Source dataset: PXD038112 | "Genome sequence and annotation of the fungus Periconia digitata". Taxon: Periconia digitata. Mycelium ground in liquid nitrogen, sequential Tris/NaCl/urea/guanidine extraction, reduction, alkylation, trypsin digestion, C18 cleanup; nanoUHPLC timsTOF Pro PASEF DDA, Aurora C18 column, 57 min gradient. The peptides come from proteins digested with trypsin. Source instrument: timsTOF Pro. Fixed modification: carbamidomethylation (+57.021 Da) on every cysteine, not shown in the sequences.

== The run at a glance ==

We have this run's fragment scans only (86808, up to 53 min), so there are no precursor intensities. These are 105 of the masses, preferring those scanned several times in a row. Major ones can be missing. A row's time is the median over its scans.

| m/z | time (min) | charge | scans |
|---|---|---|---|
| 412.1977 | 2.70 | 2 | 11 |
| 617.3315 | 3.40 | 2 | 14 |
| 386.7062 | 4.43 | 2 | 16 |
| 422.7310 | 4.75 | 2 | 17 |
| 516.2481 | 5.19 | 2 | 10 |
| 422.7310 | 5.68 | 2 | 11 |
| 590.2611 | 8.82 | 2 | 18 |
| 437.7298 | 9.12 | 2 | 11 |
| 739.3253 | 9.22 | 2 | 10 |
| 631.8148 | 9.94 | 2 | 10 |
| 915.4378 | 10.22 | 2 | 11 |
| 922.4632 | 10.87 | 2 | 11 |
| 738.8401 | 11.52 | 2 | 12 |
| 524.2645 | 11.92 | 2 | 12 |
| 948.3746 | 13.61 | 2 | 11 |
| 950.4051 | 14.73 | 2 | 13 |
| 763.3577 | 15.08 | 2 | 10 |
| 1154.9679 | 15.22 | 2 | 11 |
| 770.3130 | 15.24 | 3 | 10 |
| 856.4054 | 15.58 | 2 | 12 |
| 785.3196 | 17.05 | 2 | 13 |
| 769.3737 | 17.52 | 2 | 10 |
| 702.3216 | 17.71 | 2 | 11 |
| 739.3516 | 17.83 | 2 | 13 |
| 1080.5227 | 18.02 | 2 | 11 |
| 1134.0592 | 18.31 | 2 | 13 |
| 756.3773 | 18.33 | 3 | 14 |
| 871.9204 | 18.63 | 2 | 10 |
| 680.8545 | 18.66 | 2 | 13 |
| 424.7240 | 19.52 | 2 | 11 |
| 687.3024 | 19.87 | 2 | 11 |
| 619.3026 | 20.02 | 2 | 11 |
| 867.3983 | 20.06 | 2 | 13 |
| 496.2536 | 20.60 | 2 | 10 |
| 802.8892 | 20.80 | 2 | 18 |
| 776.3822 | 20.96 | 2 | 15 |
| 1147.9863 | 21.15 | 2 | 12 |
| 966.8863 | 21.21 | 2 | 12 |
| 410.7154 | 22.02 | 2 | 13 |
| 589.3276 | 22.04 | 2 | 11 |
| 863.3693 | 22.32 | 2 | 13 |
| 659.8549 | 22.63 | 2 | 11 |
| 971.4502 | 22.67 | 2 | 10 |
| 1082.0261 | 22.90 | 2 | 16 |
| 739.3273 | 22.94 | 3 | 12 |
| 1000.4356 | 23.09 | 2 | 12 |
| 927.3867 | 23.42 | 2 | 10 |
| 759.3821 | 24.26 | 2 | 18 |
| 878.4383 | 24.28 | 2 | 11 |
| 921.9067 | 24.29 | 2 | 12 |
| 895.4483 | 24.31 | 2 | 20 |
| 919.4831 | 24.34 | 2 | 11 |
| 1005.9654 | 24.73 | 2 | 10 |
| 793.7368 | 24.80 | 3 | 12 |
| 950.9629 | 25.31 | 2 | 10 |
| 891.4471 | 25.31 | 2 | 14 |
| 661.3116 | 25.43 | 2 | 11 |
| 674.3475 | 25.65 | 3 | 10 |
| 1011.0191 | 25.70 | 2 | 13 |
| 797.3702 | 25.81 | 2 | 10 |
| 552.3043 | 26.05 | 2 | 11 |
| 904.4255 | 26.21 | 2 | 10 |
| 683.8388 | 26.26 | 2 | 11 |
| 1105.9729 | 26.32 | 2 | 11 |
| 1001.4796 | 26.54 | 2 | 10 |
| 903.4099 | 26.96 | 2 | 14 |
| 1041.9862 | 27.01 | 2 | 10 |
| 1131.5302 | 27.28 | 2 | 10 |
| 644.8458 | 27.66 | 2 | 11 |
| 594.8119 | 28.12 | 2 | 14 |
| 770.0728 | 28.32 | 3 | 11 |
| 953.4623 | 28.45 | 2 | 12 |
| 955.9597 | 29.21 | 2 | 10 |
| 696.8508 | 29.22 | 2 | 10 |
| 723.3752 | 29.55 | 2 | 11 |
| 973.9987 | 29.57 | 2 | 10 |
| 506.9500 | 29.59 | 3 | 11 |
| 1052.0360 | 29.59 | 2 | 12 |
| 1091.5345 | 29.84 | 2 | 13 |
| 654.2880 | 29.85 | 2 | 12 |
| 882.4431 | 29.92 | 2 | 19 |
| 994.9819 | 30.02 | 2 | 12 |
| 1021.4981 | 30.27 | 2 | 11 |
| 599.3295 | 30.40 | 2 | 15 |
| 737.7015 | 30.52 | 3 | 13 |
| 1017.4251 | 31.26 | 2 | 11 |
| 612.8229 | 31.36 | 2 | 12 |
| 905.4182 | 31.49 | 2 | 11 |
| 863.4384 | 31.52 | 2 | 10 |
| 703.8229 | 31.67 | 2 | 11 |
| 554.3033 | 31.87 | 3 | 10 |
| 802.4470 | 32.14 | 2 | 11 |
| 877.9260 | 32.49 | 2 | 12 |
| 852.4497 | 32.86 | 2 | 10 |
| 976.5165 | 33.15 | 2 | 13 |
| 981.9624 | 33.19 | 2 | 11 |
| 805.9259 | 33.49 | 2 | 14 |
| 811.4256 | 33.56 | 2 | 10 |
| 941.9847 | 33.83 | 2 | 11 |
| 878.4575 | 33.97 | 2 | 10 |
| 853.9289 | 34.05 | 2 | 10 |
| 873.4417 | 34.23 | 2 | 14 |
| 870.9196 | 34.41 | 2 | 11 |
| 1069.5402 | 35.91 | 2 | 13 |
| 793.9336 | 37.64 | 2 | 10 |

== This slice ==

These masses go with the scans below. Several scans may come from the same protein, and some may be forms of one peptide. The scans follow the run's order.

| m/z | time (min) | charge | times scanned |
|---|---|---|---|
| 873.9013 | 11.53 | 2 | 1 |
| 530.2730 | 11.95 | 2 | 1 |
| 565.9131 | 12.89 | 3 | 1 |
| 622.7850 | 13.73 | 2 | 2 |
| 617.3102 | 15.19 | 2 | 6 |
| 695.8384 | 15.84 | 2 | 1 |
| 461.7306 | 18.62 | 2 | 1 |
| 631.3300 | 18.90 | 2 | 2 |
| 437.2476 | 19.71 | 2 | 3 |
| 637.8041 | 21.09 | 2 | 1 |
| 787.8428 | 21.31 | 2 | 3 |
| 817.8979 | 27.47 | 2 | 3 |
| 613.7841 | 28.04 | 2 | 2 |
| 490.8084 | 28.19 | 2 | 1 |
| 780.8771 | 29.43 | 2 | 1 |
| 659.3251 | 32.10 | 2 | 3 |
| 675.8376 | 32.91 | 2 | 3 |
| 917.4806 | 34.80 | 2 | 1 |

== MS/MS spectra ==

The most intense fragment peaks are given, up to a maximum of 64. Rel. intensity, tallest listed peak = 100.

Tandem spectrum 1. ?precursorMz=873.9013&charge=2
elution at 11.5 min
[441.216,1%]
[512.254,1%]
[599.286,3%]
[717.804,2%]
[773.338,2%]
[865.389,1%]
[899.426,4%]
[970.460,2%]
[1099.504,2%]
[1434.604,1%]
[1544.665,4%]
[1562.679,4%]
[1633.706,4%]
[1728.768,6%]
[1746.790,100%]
Putative peptide: IAQGYDEASNVSAHER, 99%
Matched peaks:
m/z 441.22: y3
m/z 512.25: y4
m/z 599.29: y5
m/z 717.80: y13++
m/z 865.39: p-NH3++
m/z 899.43: y8
m/z 970.46: y9
m/z 1099.50: y10
m/z 1434.60: y13
m/z 1544.67: y14-H2O
m/z 1562.68: y14
m/z 1633.71: y15
m/z 1746.79: p

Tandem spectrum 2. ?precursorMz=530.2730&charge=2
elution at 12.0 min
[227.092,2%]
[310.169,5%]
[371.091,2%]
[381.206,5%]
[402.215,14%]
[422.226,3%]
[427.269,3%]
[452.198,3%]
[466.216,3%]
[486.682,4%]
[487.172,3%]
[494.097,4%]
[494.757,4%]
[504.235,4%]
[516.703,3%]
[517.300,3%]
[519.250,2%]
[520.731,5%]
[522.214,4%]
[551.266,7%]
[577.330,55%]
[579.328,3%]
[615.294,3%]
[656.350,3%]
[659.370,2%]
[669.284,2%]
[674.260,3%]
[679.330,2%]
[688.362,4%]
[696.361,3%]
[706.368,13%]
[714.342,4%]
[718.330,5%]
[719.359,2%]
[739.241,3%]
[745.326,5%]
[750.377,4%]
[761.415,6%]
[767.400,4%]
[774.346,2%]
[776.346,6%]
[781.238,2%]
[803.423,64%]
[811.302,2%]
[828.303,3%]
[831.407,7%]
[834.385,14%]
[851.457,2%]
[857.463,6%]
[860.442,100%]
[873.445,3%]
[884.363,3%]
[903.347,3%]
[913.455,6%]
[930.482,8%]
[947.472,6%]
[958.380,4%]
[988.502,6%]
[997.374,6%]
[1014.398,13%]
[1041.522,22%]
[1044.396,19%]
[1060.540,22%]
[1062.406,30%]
Putative peptide: AGAGPEPVAYK, 99%
Matched peaks:
m/z 310.17: y2
m/z 381.21: y3
m/z 402.22: y7++
m/z 494.76: y10++
m/z 577.33: y5
m/z 679.33: b8
m/z 688.36: y6-H2O
m/z 706.37: y6
m/z 750.38: b9
m/z 803.42: y7
m/z 860.44: y8
m/z 913.46: b10
m/z 988.50: y10

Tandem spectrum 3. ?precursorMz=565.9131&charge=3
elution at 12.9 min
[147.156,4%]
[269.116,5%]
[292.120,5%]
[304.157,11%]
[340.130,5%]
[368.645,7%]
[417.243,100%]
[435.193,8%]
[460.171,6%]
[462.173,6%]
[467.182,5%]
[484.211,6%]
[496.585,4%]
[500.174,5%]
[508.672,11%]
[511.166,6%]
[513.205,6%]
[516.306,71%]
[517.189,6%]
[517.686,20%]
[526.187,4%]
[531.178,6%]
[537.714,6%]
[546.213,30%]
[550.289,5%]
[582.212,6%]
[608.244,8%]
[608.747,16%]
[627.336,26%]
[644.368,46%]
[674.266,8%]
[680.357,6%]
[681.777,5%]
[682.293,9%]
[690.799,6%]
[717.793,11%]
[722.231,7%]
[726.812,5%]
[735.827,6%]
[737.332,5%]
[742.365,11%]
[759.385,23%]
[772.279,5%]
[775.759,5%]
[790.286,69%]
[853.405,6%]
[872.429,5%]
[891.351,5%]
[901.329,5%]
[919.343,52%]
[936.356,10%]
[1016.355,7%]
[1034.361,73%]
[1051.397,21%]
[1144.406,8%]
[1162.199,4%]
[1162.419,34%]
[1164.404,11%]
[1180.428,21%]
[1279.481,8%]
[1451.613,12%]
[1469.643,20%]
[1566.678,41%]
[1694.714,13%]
Putative peptide: EPAEHEDEDQVLER, 99%
Matched peaks:
m/z 304.16: y2
m/z 417.24: y3
m/z 435.19: PAEH internal
m/z 460.17: b8-H2O++
m/z 467.18: AEHE internal
m/z 516.31: y4
m/z 517.69: b9-H2O++
m/z 582.21: b10-NH3++
m/z 627.34: y5-NH3
m/z 644.37: y5
m/z 690.80: y11-H2O++
m/z 726.81: y12-NH3++
m/z 742.37: y6-NH3
m/z 759.39: y6
m/z 790.29: b7-H2O
m/z 919.34: b8-H2O
m/z 1034.36: b9-H2O
m/z 1162.42: b10-H2O
m/z 1180.43: b10
m/z 1279.48: b11
m/z 1451.61: y12-H2O
m/z 1469.64: y12
m/z 1566.68: y13

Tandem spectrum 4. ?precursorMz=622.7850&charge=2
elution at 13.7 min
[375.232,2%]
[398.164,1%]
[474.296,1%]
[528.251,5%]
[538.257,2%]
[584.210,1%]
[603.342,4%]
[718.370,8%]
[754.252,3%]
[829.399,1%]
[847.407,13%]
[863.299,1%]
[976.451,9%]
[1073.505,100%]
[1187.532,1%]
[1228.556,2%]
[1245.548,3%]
Putative peptide: GNPEEDEVISR, 99%
Matched peaks:
m/z 375.23: y3
m/z 398.16: b4
m/z 474.30: y4
m/z 528.25: y9-H2O++
m/z 603.34: y5
m/z 718.37: y6
m/z 754.25: b7-NH3
m/z 829.40: y7-H2O
m/z 847.41: y7
m/z 976.45: y8
m/z 1073.51: y9
m/z 1187.53: y10

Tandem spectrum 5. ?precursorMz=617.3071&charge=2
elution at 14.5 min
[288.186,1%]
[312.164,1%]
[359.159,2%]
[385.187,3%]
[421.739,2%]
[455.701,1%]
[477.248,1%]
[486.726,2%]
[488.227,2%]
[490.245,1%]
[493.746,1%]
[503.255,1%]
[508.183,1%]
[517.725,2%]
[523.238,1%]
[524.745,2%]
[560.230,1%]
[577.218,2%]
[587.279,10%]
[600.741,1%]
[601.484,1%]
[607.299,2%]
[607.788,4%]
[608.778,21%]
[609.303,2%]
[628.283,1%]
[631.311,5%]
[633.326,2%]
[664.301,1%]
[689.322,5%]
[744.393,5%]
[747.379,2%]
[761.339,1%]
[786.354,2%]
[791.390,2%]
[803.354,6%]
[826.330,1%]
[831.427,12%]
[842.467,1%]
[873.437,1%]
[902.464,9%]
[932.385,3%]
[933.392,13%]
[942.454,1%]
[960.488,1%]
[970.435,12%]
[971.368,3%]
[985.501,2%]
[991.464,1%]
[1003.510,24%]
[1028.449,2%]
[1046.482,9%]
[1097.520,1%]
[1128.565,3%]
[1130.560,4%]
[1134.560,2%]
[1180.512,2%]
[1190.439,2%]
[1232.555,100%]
Putative peptide: VMTASLQEAQR, 99%
Matched peaks:
m/z 385.19: b4-H2O
m/z 493.75: y9-NH3++
m/z 503.26: y4
m/z 631.31: y5
m/z 744.39: y6
m/z 831.43: y7
m/z 902.46: y8
m/z 985.50: y9-H2O
m/z 1003.51: y9
m/z 1134.56: y10

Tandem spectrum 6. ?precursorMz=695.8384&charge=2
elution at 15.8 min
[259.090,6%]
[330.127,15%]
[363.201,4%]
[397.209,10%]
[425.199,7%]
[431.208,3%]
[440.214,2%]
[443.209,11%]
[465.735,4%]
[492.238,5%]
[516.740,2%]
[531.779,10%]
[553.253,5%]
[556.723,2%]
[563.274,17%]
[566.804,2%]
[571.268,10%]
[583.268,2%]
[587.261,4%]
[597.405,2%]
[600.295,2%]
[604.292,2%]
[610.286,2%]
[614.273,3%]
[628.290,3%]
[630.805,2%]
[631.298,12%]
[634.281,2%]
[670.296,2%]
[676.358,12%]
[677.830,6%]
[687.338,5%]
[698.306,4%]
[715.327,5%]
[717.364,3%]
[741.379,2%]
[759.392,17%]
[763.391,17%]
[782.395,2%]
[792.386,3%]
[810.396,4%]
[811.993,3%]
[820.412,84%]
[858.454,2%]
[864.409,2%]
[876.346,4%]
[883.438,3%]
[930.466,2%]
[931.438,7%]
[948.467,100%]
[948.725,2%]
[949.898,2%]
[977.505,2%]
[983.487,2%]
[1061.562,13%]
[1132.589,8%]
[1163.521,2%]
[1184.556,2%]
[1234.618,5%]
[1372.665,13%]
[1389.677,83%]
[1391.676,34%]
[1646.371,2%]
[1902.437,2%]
Putative peptide: EEAIQGSIAETSR, 99%
Matched peaks:
m/z 259.09: b2
m/z 330.13: b3
m/z 363.20: y3
m/z 425.20: b4-H2O
m/z 443.21: b4
m/z 465.74: y9-H2O++
m/z 492.24: y4
m/z 553.25: b5-H2O
m/z 563.27: y5
m/z 566.80: y11++
m/z 571.27: b5
m/z 600.30: a6
m/z 610.29: b6-H2O
m/z 628.29: b6
m/z 676.36: y6
m/z 715.33: b7
m/z 763.39: y7
m/z 810.40: b8-H2O
m/z 820.41: y8
m/z 930.47: y9-H2O
m/z 931.44: y9-NH3
m/z 948.47: y9
m/z 1061.56: y10
m/z 1132.59: y11

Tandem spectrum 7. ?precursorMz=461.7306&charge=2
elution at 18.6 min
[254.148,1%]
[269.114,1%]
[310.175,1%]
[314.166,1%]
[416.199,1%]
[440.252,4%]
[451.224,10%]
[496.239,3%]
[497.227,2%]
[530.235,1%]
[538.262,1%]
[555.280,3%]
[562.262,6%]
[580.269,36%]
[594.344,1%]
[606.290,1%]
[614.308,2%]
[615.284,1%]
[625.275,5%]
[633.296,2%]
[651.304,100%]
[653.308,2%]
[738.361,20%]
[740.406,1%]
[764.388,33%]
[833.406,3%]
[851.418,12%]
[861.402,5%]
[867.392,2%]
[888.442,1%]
Putative peptide: ASLAEFER, 99%
Matched peaks:
m/z 254.15: b3-H2O
m/z 314.17: LAE internal
m/z 451.22: y3
m/z 562.26: y4-H2O
m/z 580.27: y4
m/z 633.30: y5-H2O
m/z 651.30: y5
m/z 764.39: y6
m/z 833.41: y7-H2O
m/z 851.42: y7

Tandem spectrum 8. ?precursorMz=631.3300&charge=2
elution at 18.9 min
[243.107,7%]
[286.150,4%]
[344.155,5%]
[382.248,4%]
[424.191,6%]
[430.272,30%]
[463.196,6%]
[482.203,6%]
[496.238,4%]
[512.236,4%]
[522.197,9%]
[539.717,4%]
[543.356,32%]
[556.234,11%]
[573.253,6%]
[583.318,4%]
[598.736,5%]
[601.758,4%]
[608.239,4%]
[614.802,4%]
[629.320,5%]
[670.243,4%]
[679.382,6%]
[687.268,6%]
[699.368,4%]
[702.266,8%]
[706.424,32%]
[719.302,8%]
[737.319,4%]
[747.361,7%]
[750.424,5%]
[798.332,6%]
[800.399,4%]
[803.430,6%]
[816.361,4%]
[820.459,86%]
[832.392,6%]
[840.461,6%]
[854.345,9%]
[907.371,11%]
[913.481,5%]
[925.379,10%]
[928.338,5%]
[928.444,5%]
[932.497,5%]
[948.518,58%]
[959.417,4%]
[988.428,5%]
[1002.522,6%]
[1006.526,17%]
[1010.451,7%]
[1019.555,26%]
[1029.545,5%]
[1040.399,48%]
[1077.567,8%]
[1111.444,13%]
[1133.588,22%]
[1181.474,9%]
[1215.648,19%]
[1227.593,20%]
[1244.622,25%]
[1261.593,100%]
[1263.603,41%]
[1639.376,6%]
Putative peptide: GANAQNYIIAAR, 99%
Matched peaks:
m/z 243.11: b3
m/z 424.19: b5-H2O
m/z 430.27: y4
m/z 543.36: y5
m/z 556.23: b6
m/z 706.42: y6
m/z 719.30: b7
m/z 803.43: y7-NH3
m/z 820.46: y7
m/z 832.39: b8
m/z 928.44: b9-NH3
m/z 948.52: y8
m/z 1002.52: y9-NH3
m/z 1019.56: y9
m/z 1133.59: y10

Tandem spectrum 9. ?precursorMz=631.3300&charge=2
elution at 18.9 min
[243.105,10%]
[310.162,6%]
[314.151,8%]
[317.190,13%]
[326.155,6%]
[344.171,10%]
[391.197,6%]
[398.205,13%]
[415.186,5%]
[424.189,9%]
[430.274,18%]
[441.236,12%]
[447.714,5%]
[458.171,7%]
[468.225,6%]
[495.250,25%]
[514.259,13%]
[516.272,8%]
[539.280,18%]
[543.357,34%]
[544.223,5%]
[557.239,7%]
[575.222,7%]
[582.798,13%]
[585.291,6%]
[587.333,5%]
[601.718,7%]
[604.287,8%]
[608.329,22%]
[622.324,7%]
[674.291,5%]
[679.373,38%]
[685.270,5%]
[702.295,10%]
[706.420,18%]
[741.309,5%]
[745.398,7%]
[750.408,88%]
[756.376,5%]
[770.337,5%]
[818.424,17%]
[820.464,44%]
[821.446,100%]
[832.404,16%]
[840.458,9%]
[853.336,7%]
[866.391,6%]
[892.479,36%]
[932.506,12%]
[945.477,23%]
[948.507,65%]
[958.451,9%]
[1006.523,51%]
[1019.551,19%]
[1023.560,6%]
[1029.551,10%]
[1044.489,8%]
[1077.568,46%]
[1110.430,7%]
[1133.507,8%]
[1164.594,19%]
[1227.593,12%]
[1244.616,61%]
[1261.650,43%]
Same precursor as scan 8 and at about the same time. The peaks in common include that scan's b3, b8, y4, y5, y6, y7, y8 and y9.
Putative peptide: GANAQNYIIAAR, 99%
Matched peaks:
m/z 243.11: b3
m/z 314.15: b4
m/z 317.19: y3
m/z 391.20: NYI internal
m/z 424.19: b5-H2O
m/z 430.27: y4
m/z 543.36: y5
m/z 622.32: p-H2O++
m/z 702.30: b7-NH3
m/z 706.42: y6
m/z 820.46: y7
m/z 832.40: b8
m/z 945.48: b9
m/z 948.51: y8
m/z 1019.55: y9
m/z 1261.65: p

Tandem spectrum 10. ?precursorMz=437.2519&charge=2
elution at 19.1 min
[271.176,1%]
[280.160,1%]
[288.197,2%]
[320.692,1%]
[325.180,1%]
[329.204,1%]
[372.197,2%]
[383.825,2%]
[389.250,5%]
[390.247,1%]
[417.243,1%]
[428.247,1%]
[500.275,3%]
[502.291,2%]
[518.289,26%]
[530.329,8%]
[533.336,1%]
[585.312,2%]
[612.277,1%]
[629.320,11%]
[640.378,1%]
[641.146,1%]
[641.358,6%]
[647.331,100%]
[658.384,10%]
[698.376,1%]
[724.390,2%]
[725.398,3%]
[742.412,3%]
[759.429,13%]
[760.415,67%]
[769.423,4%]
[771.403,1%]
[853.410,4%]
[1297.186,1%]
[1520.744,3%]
Putative peptide: LLEETLR, 90%
Matched peaks:
m/z 271.18: y2-NH3
m/z 372.20: y6-NH3++
m/z 389.25: y3
m/z 428.25: p-H2O++
m/z 500.28: y4-H2O
m/z 518.29: y4
m/z 629.32: y5-H2O
m/z 647.33: y5
m/z 742.41: y6-H2O
m/z 760.42: y6

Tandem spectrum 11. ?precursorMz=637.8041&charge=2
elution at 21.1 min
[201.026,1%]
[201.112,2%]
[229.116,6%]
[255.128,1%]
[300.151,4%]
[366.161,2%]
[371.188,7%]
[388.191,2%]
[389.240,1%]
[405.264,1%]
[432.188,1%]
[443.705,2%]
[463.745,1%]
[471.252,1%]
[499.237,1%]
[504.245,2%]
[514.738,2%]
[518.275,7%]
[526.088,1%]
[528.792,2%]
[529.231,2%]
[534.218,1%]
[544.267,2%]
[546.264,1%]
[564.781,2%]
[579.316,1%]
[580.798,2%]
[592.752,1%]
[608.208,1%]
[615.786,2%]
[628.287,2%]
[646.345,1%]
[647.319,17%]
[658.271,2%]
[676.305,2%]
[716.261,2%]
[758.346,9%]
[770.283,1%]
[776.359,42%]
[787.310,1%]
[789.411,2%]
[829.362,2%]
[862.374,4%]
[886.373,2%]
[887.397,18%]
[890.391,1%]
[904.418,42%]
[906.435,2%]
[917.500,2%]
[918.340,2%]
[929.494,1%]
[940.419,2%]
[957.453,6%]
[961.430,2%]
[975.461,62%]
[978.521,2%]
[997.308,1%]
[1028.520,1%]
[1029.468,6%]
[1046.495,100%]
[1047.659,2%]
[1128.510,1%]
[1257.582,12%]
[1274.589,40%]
Putative peptide: DIAAQEEEELK, 99%
Matched peaks:
m/z 229.12: b2
m/z 300.15: b3
m/z 371.19: b4
m/z 389.24: y3
m/z 443.71: y7-H2O++
m/z 471.25: a5
m/z 499.24: b5
m/z 514.74: y9-H2O++
m/z 518.28: y4
m/z 628.29: b6
m/z 647.32: y5
m/z 758.35: y6-H2O
m/z 776.36: y6
m/z 886.37: b8
m/z 887.40: y7-NH3
m/z 904.42: y7
m/z 957.45: y8-H2O
m/z 975.46: y8
m/z 1029.47: y9-NH3
m/z 1046.50: y9
m/z 1128.51: b10

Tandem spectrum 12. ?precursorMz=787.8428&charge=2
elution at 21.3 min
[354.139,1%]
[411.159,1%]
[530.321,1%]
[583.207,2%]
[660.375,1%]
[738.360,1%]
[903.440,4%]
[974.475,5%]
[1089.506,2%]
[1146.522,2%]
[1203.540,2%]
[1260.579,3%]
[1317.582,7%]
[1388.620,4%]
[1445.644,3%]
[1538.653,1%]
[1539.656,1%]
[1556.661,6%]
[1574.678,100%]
Putative peptide: EGAGGGGDADEEELLR, 99%
Matched peaks:
m/z 354.14: b5-H2O
m/z 411.16: b6-H2O
m/z 530.32: y4
m/z 583.21: b8-H2O
m/z 903.44: y7
m/z 974.48: y8
m/z 1089.51: y9
m/z 1146.52: y10
m/z 1203.54: y11
m/z 1260.58: y12
m/z 1317.58: y13
m/z 1388.62: y14
m/z 1445.64: y15
m/z 1574.68: p

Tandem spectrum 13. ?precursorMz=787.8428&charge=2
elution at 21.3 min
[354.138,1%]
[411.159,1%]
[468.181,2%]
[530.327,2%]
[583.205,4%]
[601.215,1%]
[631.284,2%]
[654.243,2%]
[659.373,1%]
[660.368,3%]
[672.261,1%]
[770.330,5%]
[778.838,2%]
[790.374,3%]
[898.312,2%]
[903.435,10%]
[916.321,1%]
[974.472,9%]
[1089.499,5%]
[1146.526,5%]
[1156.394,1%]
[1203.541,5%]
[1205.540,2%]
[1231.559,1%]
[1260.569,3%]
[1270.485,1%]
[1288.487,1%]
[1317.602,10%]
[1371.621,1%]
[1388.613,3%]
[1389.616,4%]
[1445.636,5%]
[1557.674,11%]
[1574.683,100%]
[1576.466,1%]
The same precursor as scan 12 and at about the same time. Recurring here: scan 12's y8, y9, y10, y11, y12, y13, y14 and y15.
Putative peptide: EGAGGGGDADEEELLR, 99%
Matched peaks:
m/z 354.14: b5-H2O
m/z 411.16: b6-H2O
m/z 468.18: b7-H2O
m/z 530.33: y4
m/z 583.21: b8-H2O
m/z 601.22: b8
m/z 654.24: b9-H2O
m/z 659.37: y5
m/z 672.26: b9
m/z 778.84: p-H2O++
m/z 898.31: b11-H2O
m/z 903.44: y7
m/z 916.32: b11
m/z 974.47: y8
m/z 1089.50: y9
m/z 1146.53: y10
m/z 1156.39: b13-H2O
m/z 1203.54: y11
m/z 1260.57: y12
m/z 1317.60: y13
m/z 1371.62: y14-NH3
m/z 1388.61: y14
m/z 1389.62: y14 13C
m/z 1445.64: y15
m/z 1574.68: p

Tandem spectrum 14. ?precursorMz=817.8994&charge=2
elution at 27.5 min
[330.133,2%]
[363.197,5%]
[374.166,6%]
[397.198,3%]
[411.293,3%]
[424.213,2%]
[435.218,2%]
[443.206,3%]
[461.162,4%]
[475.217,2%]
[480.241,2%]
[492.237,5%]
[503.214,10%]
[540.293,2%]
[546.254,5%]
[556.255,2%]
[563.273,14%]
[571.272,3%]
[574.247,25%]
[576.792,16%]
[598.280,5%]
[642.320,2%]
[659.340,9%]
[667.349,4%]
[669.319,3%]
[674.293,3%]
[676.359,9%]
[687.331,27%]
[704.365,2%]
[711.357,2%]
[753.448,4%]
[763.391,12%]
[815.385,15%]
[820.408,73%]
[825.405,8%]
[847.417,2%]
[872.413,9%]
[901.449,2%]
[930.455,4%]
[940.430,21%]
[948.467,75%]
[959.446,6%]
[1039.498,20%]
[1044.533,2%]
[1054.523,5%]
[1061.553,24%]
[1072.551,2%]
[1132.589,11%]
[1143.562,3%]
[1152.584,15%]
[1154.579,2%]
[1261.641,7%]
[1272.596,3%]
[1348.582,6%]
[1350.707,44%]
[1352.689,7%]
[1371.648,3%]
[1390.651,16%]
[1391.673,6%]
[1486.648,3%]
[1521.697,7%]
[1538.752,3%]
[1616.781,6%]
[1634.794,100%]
Compared with scan 6, this peptide measures about 244.12 Da heavier. Shared peaks include that scan's y4, y5, y6, y7, y8, y9, y10 and y11. Moved by the same mass: scan 6's b2 to 503.21 (b4 here), b3 to 574.25 (b5 here), b4 to 687.33 (b6 here), b5 to 815.39 (b7 here), b6 to 872.41 (b8 here).
Putative peptide: LMEEAIQGSIAETSR, 99%
Matched peaks:
m/z 363.20: y3
m/z 374.17: b3
m/z 475.22: y4-NH3
m/z 492.24: y4
m/z 503.21: b4
m/z 546.25: y5-NH3
m/z 563.27: y5
m/z 574.25: b5
m/z 659.34: y6-NH3
m/z 669.32: b6-H2O
m/z 676.36: y6
m/z 687.33: b6
m/z 763.39: y7
m/z 815.39: b7
m/z 820.41: y8
m/z 872.41: b8
m/z 930.46: y9-H2O
m/z 948.47: y9
m/z 959.45: b9
m/z 1044.53: y10-NH3
m/z 1054.52: b10-H2O
m/z 1061.55: y10
m/z 1132.59: y11
m/z 1143.56: b11
m/z 1261.64: y12
m/z 1272.60: b12
m/z 1390.65: y13
m/z 1521.70: y14
m/z 1634.79: p

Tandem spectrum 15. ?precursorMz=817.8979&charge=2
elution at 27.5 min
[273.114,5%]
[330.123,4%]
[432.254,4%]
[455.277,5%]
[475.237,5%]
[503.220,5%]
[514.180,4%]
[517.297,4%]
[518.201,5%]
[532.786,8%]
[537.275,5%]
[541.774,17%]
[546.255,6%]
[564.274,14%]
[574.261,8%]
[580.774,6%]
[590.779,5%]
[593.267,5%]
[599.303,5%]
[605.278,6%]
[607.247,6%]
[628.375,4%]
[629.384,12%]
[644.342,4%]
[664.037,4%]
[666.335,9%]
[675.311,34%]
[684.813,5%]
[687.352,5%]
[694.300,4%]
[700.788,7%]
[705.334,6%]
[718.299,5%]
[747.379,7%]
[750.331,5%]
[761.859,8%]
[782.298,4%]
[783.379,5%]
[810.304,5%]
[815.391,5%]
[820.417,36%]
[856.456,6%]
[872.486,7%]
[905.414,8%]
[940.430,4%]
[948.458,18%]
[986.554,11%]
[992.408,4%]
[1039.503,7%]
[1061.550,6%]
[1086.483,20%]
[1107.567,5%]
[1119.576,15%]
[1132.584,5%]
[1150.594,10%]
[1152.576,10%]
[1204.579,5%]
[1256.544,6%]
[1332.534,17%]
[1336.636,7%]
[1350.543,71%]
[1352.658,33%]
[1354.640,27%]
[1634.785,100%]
The same precursor as scan 14 and at about the same time. The peaks in common include that scan's b4, b5, b7, y8, y9, y10 and y11.
Putative peptide: LMEEAIQGSIAETSR, 90%
Matched peaks:
m/z 503.22: b4
m/z 546.26: y5-NH3
m/z 574.26: b5
m/z 815.39: b7
m/z 820.42: y8
m/z 948.46: y9
m/z 1061.55: y10
m/z 1132.58: y11
m/z 1634.79: p

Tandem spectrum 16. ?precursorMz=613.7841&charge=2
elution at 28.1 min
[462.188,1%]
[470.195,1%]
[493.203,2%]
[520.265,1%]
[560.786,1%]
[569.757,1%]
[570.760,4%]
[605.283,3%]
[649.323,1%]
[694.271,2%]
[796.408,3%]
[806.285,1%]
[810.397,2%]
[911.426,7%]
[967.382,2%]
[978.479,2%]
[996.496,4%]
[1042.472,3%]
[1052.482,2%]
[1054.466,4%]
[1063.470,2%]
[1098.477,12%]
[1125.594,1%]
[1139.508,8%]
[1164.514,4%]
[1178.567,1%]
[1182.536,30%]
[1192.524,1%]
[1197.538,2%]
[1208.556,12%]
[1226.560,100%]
Putative peptide: SPMDFSMNVAK, 85% or something unlisted, 15%
Matched peaks:
m/z 649.32: y6
m/z 796.41: y7
m/z 911.43: y8
m/z 1042.47: y9
m/z 1139.51: y10

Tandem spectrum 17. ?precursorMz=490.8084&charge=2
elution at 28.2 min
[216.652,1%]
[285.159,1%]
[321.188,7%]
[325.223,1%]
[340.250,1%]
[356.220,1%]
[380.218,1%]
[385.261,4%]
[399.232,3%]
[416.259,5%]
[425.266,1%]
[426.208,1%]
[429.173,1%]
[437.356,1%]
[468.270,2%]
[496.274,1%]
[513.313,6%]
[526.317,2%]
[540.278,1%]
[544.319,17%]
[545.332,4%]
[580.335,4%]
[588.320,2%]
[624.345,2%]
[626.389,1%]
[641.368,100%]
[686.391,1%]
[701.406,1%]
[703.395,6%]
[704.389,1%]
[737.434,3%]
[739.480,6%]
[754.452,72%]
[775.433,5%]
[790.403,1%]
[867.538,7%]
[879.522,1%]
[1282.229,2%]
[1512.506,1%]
Putative peptide: IILPQLQR, 98%
Matched peaks:
m/z 321.19: y5++
m/z 399.23: y3-NH3
m/z 416.26: y3
m/z 544.32: y4
m/z 624.35: y5-NH3
m/z 641.37: y5
m/z 754.45: y6
m/z 867.54: y7

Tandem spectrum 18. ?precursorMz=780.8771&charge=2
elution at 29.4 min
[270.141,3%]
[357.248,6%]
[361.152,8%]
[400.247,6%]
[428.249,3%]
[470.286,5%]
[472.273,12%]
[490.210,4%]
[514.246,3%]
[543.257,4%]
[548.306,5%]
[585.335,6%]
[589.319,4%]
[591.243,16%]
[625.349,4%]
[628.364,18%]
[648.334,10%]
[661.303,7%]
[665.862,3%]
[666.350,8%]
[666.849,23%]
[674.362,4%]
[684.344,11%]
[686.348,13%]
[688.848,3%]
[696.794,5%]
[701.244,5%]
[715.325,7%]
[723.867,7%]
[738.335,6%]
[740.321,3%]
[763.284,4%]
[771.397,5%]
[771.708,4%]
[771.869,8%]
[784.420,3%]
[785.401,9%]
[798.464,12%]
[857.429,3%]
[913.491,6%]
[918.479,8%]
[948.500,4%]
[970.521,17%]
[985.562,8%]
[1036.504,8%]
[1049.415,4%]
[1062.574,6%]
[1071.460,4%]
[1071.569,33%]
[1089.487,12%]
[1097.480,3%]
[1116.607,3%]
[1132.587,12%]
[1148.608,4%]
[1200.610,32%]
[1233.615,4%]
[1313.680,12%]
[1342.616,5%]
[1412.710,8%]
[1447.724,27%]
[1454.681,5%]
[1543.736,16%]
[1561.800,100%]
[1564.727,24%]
Putative peptide: SCIETGDGLGVDPLK, 99%
Matched peaks:
m/z 357.25: y3
m/z 361.15: b3
m/z 472.27: y4
m/z 591.24: b5
m/z 628.36: y6
m/z 648.33: y13-H2O++
m/z 763.28: b7
m/z 771.87: p-H2O++
m/z 798.46: y8
m/z 913.49: y9
m/z 970.52: y10
m/z 1071.46: b11-H2O
m/z 1071.57: y11
m/z 1089.49: b11
m/z 1200.61: y12
m/z 1313.68: y13

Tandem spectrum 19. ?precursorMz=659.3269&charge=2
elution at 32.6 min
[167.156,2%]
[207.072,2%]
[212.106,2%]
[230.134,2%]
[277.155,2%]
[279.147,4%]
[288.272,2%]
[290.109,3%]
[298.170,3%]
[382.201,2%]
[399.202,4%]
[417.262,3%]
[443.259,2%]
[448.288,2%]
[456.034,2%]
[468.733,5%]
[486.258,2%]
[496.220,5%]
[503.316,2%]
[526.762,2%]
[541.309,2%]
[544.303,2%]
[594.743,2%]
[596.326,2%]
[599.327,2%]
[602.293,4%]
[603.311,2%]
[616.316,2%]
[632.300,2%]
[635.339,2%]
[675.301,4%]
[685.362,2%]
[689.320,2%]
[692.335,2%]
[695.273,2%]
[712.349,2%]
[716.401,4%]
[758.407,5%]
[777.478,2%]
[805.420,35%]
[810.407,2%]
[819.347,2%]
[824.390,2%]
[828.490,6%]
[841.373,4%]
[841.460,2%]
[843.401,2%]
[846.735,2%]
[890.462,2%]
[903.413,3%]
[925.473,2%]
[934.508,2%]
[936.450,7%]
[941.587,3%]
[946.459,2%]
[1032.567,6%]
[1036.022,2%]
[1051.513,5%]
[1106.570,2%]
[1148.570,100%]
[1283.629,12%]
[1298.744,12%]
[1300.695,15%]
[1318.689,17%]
Putative peptide: not identified

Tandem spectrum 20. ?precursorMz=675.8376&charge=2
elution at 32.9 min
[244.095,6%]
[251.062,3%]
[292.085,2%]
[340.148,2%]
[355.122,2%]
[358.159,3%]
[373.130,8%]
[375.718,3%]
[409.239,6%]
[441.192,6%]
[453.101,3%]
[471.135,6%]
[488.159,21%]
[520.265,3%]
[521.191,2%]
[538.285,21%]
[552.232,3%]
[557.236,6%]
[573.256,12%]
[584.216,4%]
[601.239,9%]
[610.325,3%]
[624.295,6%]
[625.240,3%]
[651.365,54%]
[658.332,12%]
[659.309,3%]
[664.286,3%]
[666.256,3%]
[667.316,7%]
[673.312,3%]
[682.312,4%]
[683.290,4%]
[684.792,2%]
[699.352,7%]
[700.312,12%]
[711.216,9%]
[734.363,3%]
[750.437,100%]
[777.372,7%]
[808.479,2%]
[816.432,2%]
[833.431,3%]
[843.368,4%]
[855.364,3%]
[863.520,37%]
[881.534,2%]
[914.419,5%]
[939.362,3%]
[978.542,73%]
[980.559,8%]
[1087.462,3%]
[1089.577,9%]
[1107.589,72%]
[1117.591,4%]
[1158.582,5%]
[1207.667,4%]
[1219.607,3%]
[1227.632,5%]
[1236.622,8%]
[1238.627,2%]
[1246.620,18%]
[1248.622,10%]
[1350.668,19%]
Putative peptide: NEEDIVLEYVK, 99%
Matched peaks:
m/z 244.10: b2
m/z 340.15: EDI-H2O internal
m/z 355.12: b3-H2O
m/z 358.16: EDI internal
m/z 373.13: b3
m/z 375.72: y6++
m/z 409.24: y3
m/z 471.14: b4-NH3
m/z 488.16: b4
m/z 520.27: y4-H2O
m/z 538.29: y4
m/z 584.22: b5-NH3
m/z 601.24: b5
m/z 651.37: y5
m/z 667.32: p-NH3++
m/z 682.31: b6-H2O
m/z 683.29: b6-NH3
m/z 700.31: b6
m/z 750.44: y6
m/z 863.52: y7
m/z 978.54: y8
m/z 1089.58: y9-H2O
m/z 1107.59: y9
m/z 1219.61: y10-NH3
m/z 1236.62: y10
m/z 1350.67: p

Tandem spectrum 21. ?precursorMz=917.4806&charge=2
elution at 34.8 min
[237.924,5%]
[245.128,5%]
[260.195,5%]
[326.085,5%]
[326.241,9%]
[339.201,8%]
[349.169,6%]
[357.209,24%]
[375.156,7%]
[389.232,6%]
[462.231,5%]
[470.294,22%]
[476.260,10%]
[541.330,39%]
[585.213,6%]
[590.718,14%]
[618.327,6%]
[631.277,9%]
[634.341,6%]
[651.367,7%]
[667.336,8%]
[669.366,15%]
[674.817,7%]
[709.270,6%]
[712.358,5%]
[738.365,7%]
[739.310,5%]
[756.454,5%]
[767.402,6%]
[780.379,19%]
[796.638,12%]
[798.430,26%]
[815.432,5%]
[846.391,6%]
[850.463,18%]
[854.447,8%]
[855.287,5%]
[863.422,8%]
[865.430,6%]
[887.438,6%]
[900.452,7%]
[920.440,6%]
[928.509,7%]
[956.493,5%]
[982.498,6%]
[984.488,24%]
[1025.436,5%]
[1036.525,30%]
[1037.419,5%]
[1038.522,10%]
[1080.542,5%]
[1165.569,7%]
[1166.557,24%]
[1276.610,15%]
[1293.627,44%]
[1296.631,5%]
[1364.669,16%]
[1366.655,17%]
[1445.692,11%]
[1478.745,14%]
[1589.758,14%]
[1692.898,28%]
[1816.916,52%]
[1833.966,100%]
Putative peptide: AATILAQEGELNFSELK, 99%
Matched peaks:
m/z 260.20: y2
m/z 339.20: b4-H2O
m/z 357.21: b4
m/z 389.23: y3
m/z 462.23: LNFS internal
m/z 470.29: b5
m/z 476.26: y4
m/z 541.33: b6
m/z 651.37: b7-H2O
m/z 798.43: b8
m/z 850.46: y7
m/z 956.49: a10
m/z 984.49: b10
m/z 1036.53: y9
m/z 1080.54: b11-NH3
m/z 1165.57: y10
m/z 1276.61: y11-NH3
m/z 1293.63: y11
m/z 1364.67: y12
m/z 1445.69: b14

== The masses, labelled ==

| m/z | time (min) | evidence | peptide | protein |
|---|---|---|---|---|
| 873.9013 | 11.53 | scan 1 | IAQGYDEASNVSAHER | Glycosyltransferase family 28 N-terminal domain-containing protein (A0A9W4UP68) |
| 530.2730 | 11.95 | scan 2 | AGAGPEPVAYK | Glycosyltransferase family 28 N-terminal domain-containing protein (A0A9W4UP68) |
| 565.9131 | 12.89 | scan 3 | EPAEHEDEDQVLER | Glycosyltransferase family 28 N-terminal domain-containing protein (A0A9W4UP68) |
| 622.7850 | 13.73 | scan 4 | GNPEEDEVISR | Glycosyltransferase family 28 N-terminal domain-containing protein (A0A9W4UP68) |
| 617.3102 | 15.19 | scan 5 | VMTASLQEAQR | Glycosyltransferase family 28 N-terminal domain-containing protein (A0A9W4UP68) |
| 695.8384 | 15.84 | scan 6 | EEAIQGSIAETSR | Glycosyltransferase family 28 N-terminal domain-containing protein (A0A9W4UP68) |
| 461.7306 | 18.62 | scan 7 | ASLAEFER | Glycosyltransferase family 28 N-terminal domain-containing protein (A0A9W4UP68) |
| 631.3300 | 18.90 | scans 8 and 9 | GANAQNYIIAAR | Glycosyltransferase family 28 N-terminal domain-containing protein (A0A9W4UP68) |
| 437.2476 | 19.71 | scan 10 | LLEETLR | Glycosyltransferase family 28 N-terminal domain-containing protein (A0A9W4UP68) |
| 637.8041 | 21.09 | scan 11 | DIAAQEEEELK | Glycosyltransferase family 28 N-terminal domain-containing protein (A0A9W4UP68) |
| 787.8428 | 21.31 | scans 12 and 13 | EGAGGGGDADEEELLR | Glycosyltransferase family 28 N-terminal domain-containing protein (A0A9W4UP68) |
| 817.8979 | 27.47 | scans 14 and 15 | LMEEAIQGSIAETSR | Glycosyltransferase family 28 N-terminal domain-containing protein (A0A9W4UP68) |
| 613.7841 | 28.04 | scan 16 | SPMDFSMNVAK | Glycosyltransferase family 28 N-terminal domain-containing protein (A0A9W4UP68) |
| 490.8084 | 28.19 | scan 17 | IILPQLQR | Glycosyltransferase family 28 N-terminal domain-containing protein (A0A9W4UP68) |
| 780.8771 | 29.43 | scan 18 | SCIETGDGLGVDPLK | Glycosyltransferase family 28 N-terminal domain-containing protein (A0A9W4UP68) |
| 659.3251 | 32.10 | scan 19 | unknown | - |
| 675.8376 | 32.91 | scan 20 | NEEDIVLEYVK | Glycosyltransferase family 28 N-terminal domain-containing protein (A0A9W4UP68) |
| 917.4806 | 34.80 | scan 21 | AATILAQEGELNFSELK | Glycosyltransferase family 28 N-terminal domain-containing protein (A0A9W4UP68) |

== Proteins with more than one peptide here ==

- Scans 1, 2, 3, 4, 5, 6, 7, 8, 9, 10, 11, 12, 13, 14, 15, 16, 17, 18, 20 and 21: 17 peptides of Glycosyltransferase family 28 N-terminal domain-containing protein (PDIGIT_LOCUS12945, A0A9W4UP68). These scans cover residues 168-175, 306-320, 602-612, 689-705, 907-917, 1015-1042, 1127-1152, 1156-1188, 1198-1204, 1253-1263, 1299-1314 and 1336-1346 of its 1379 residues.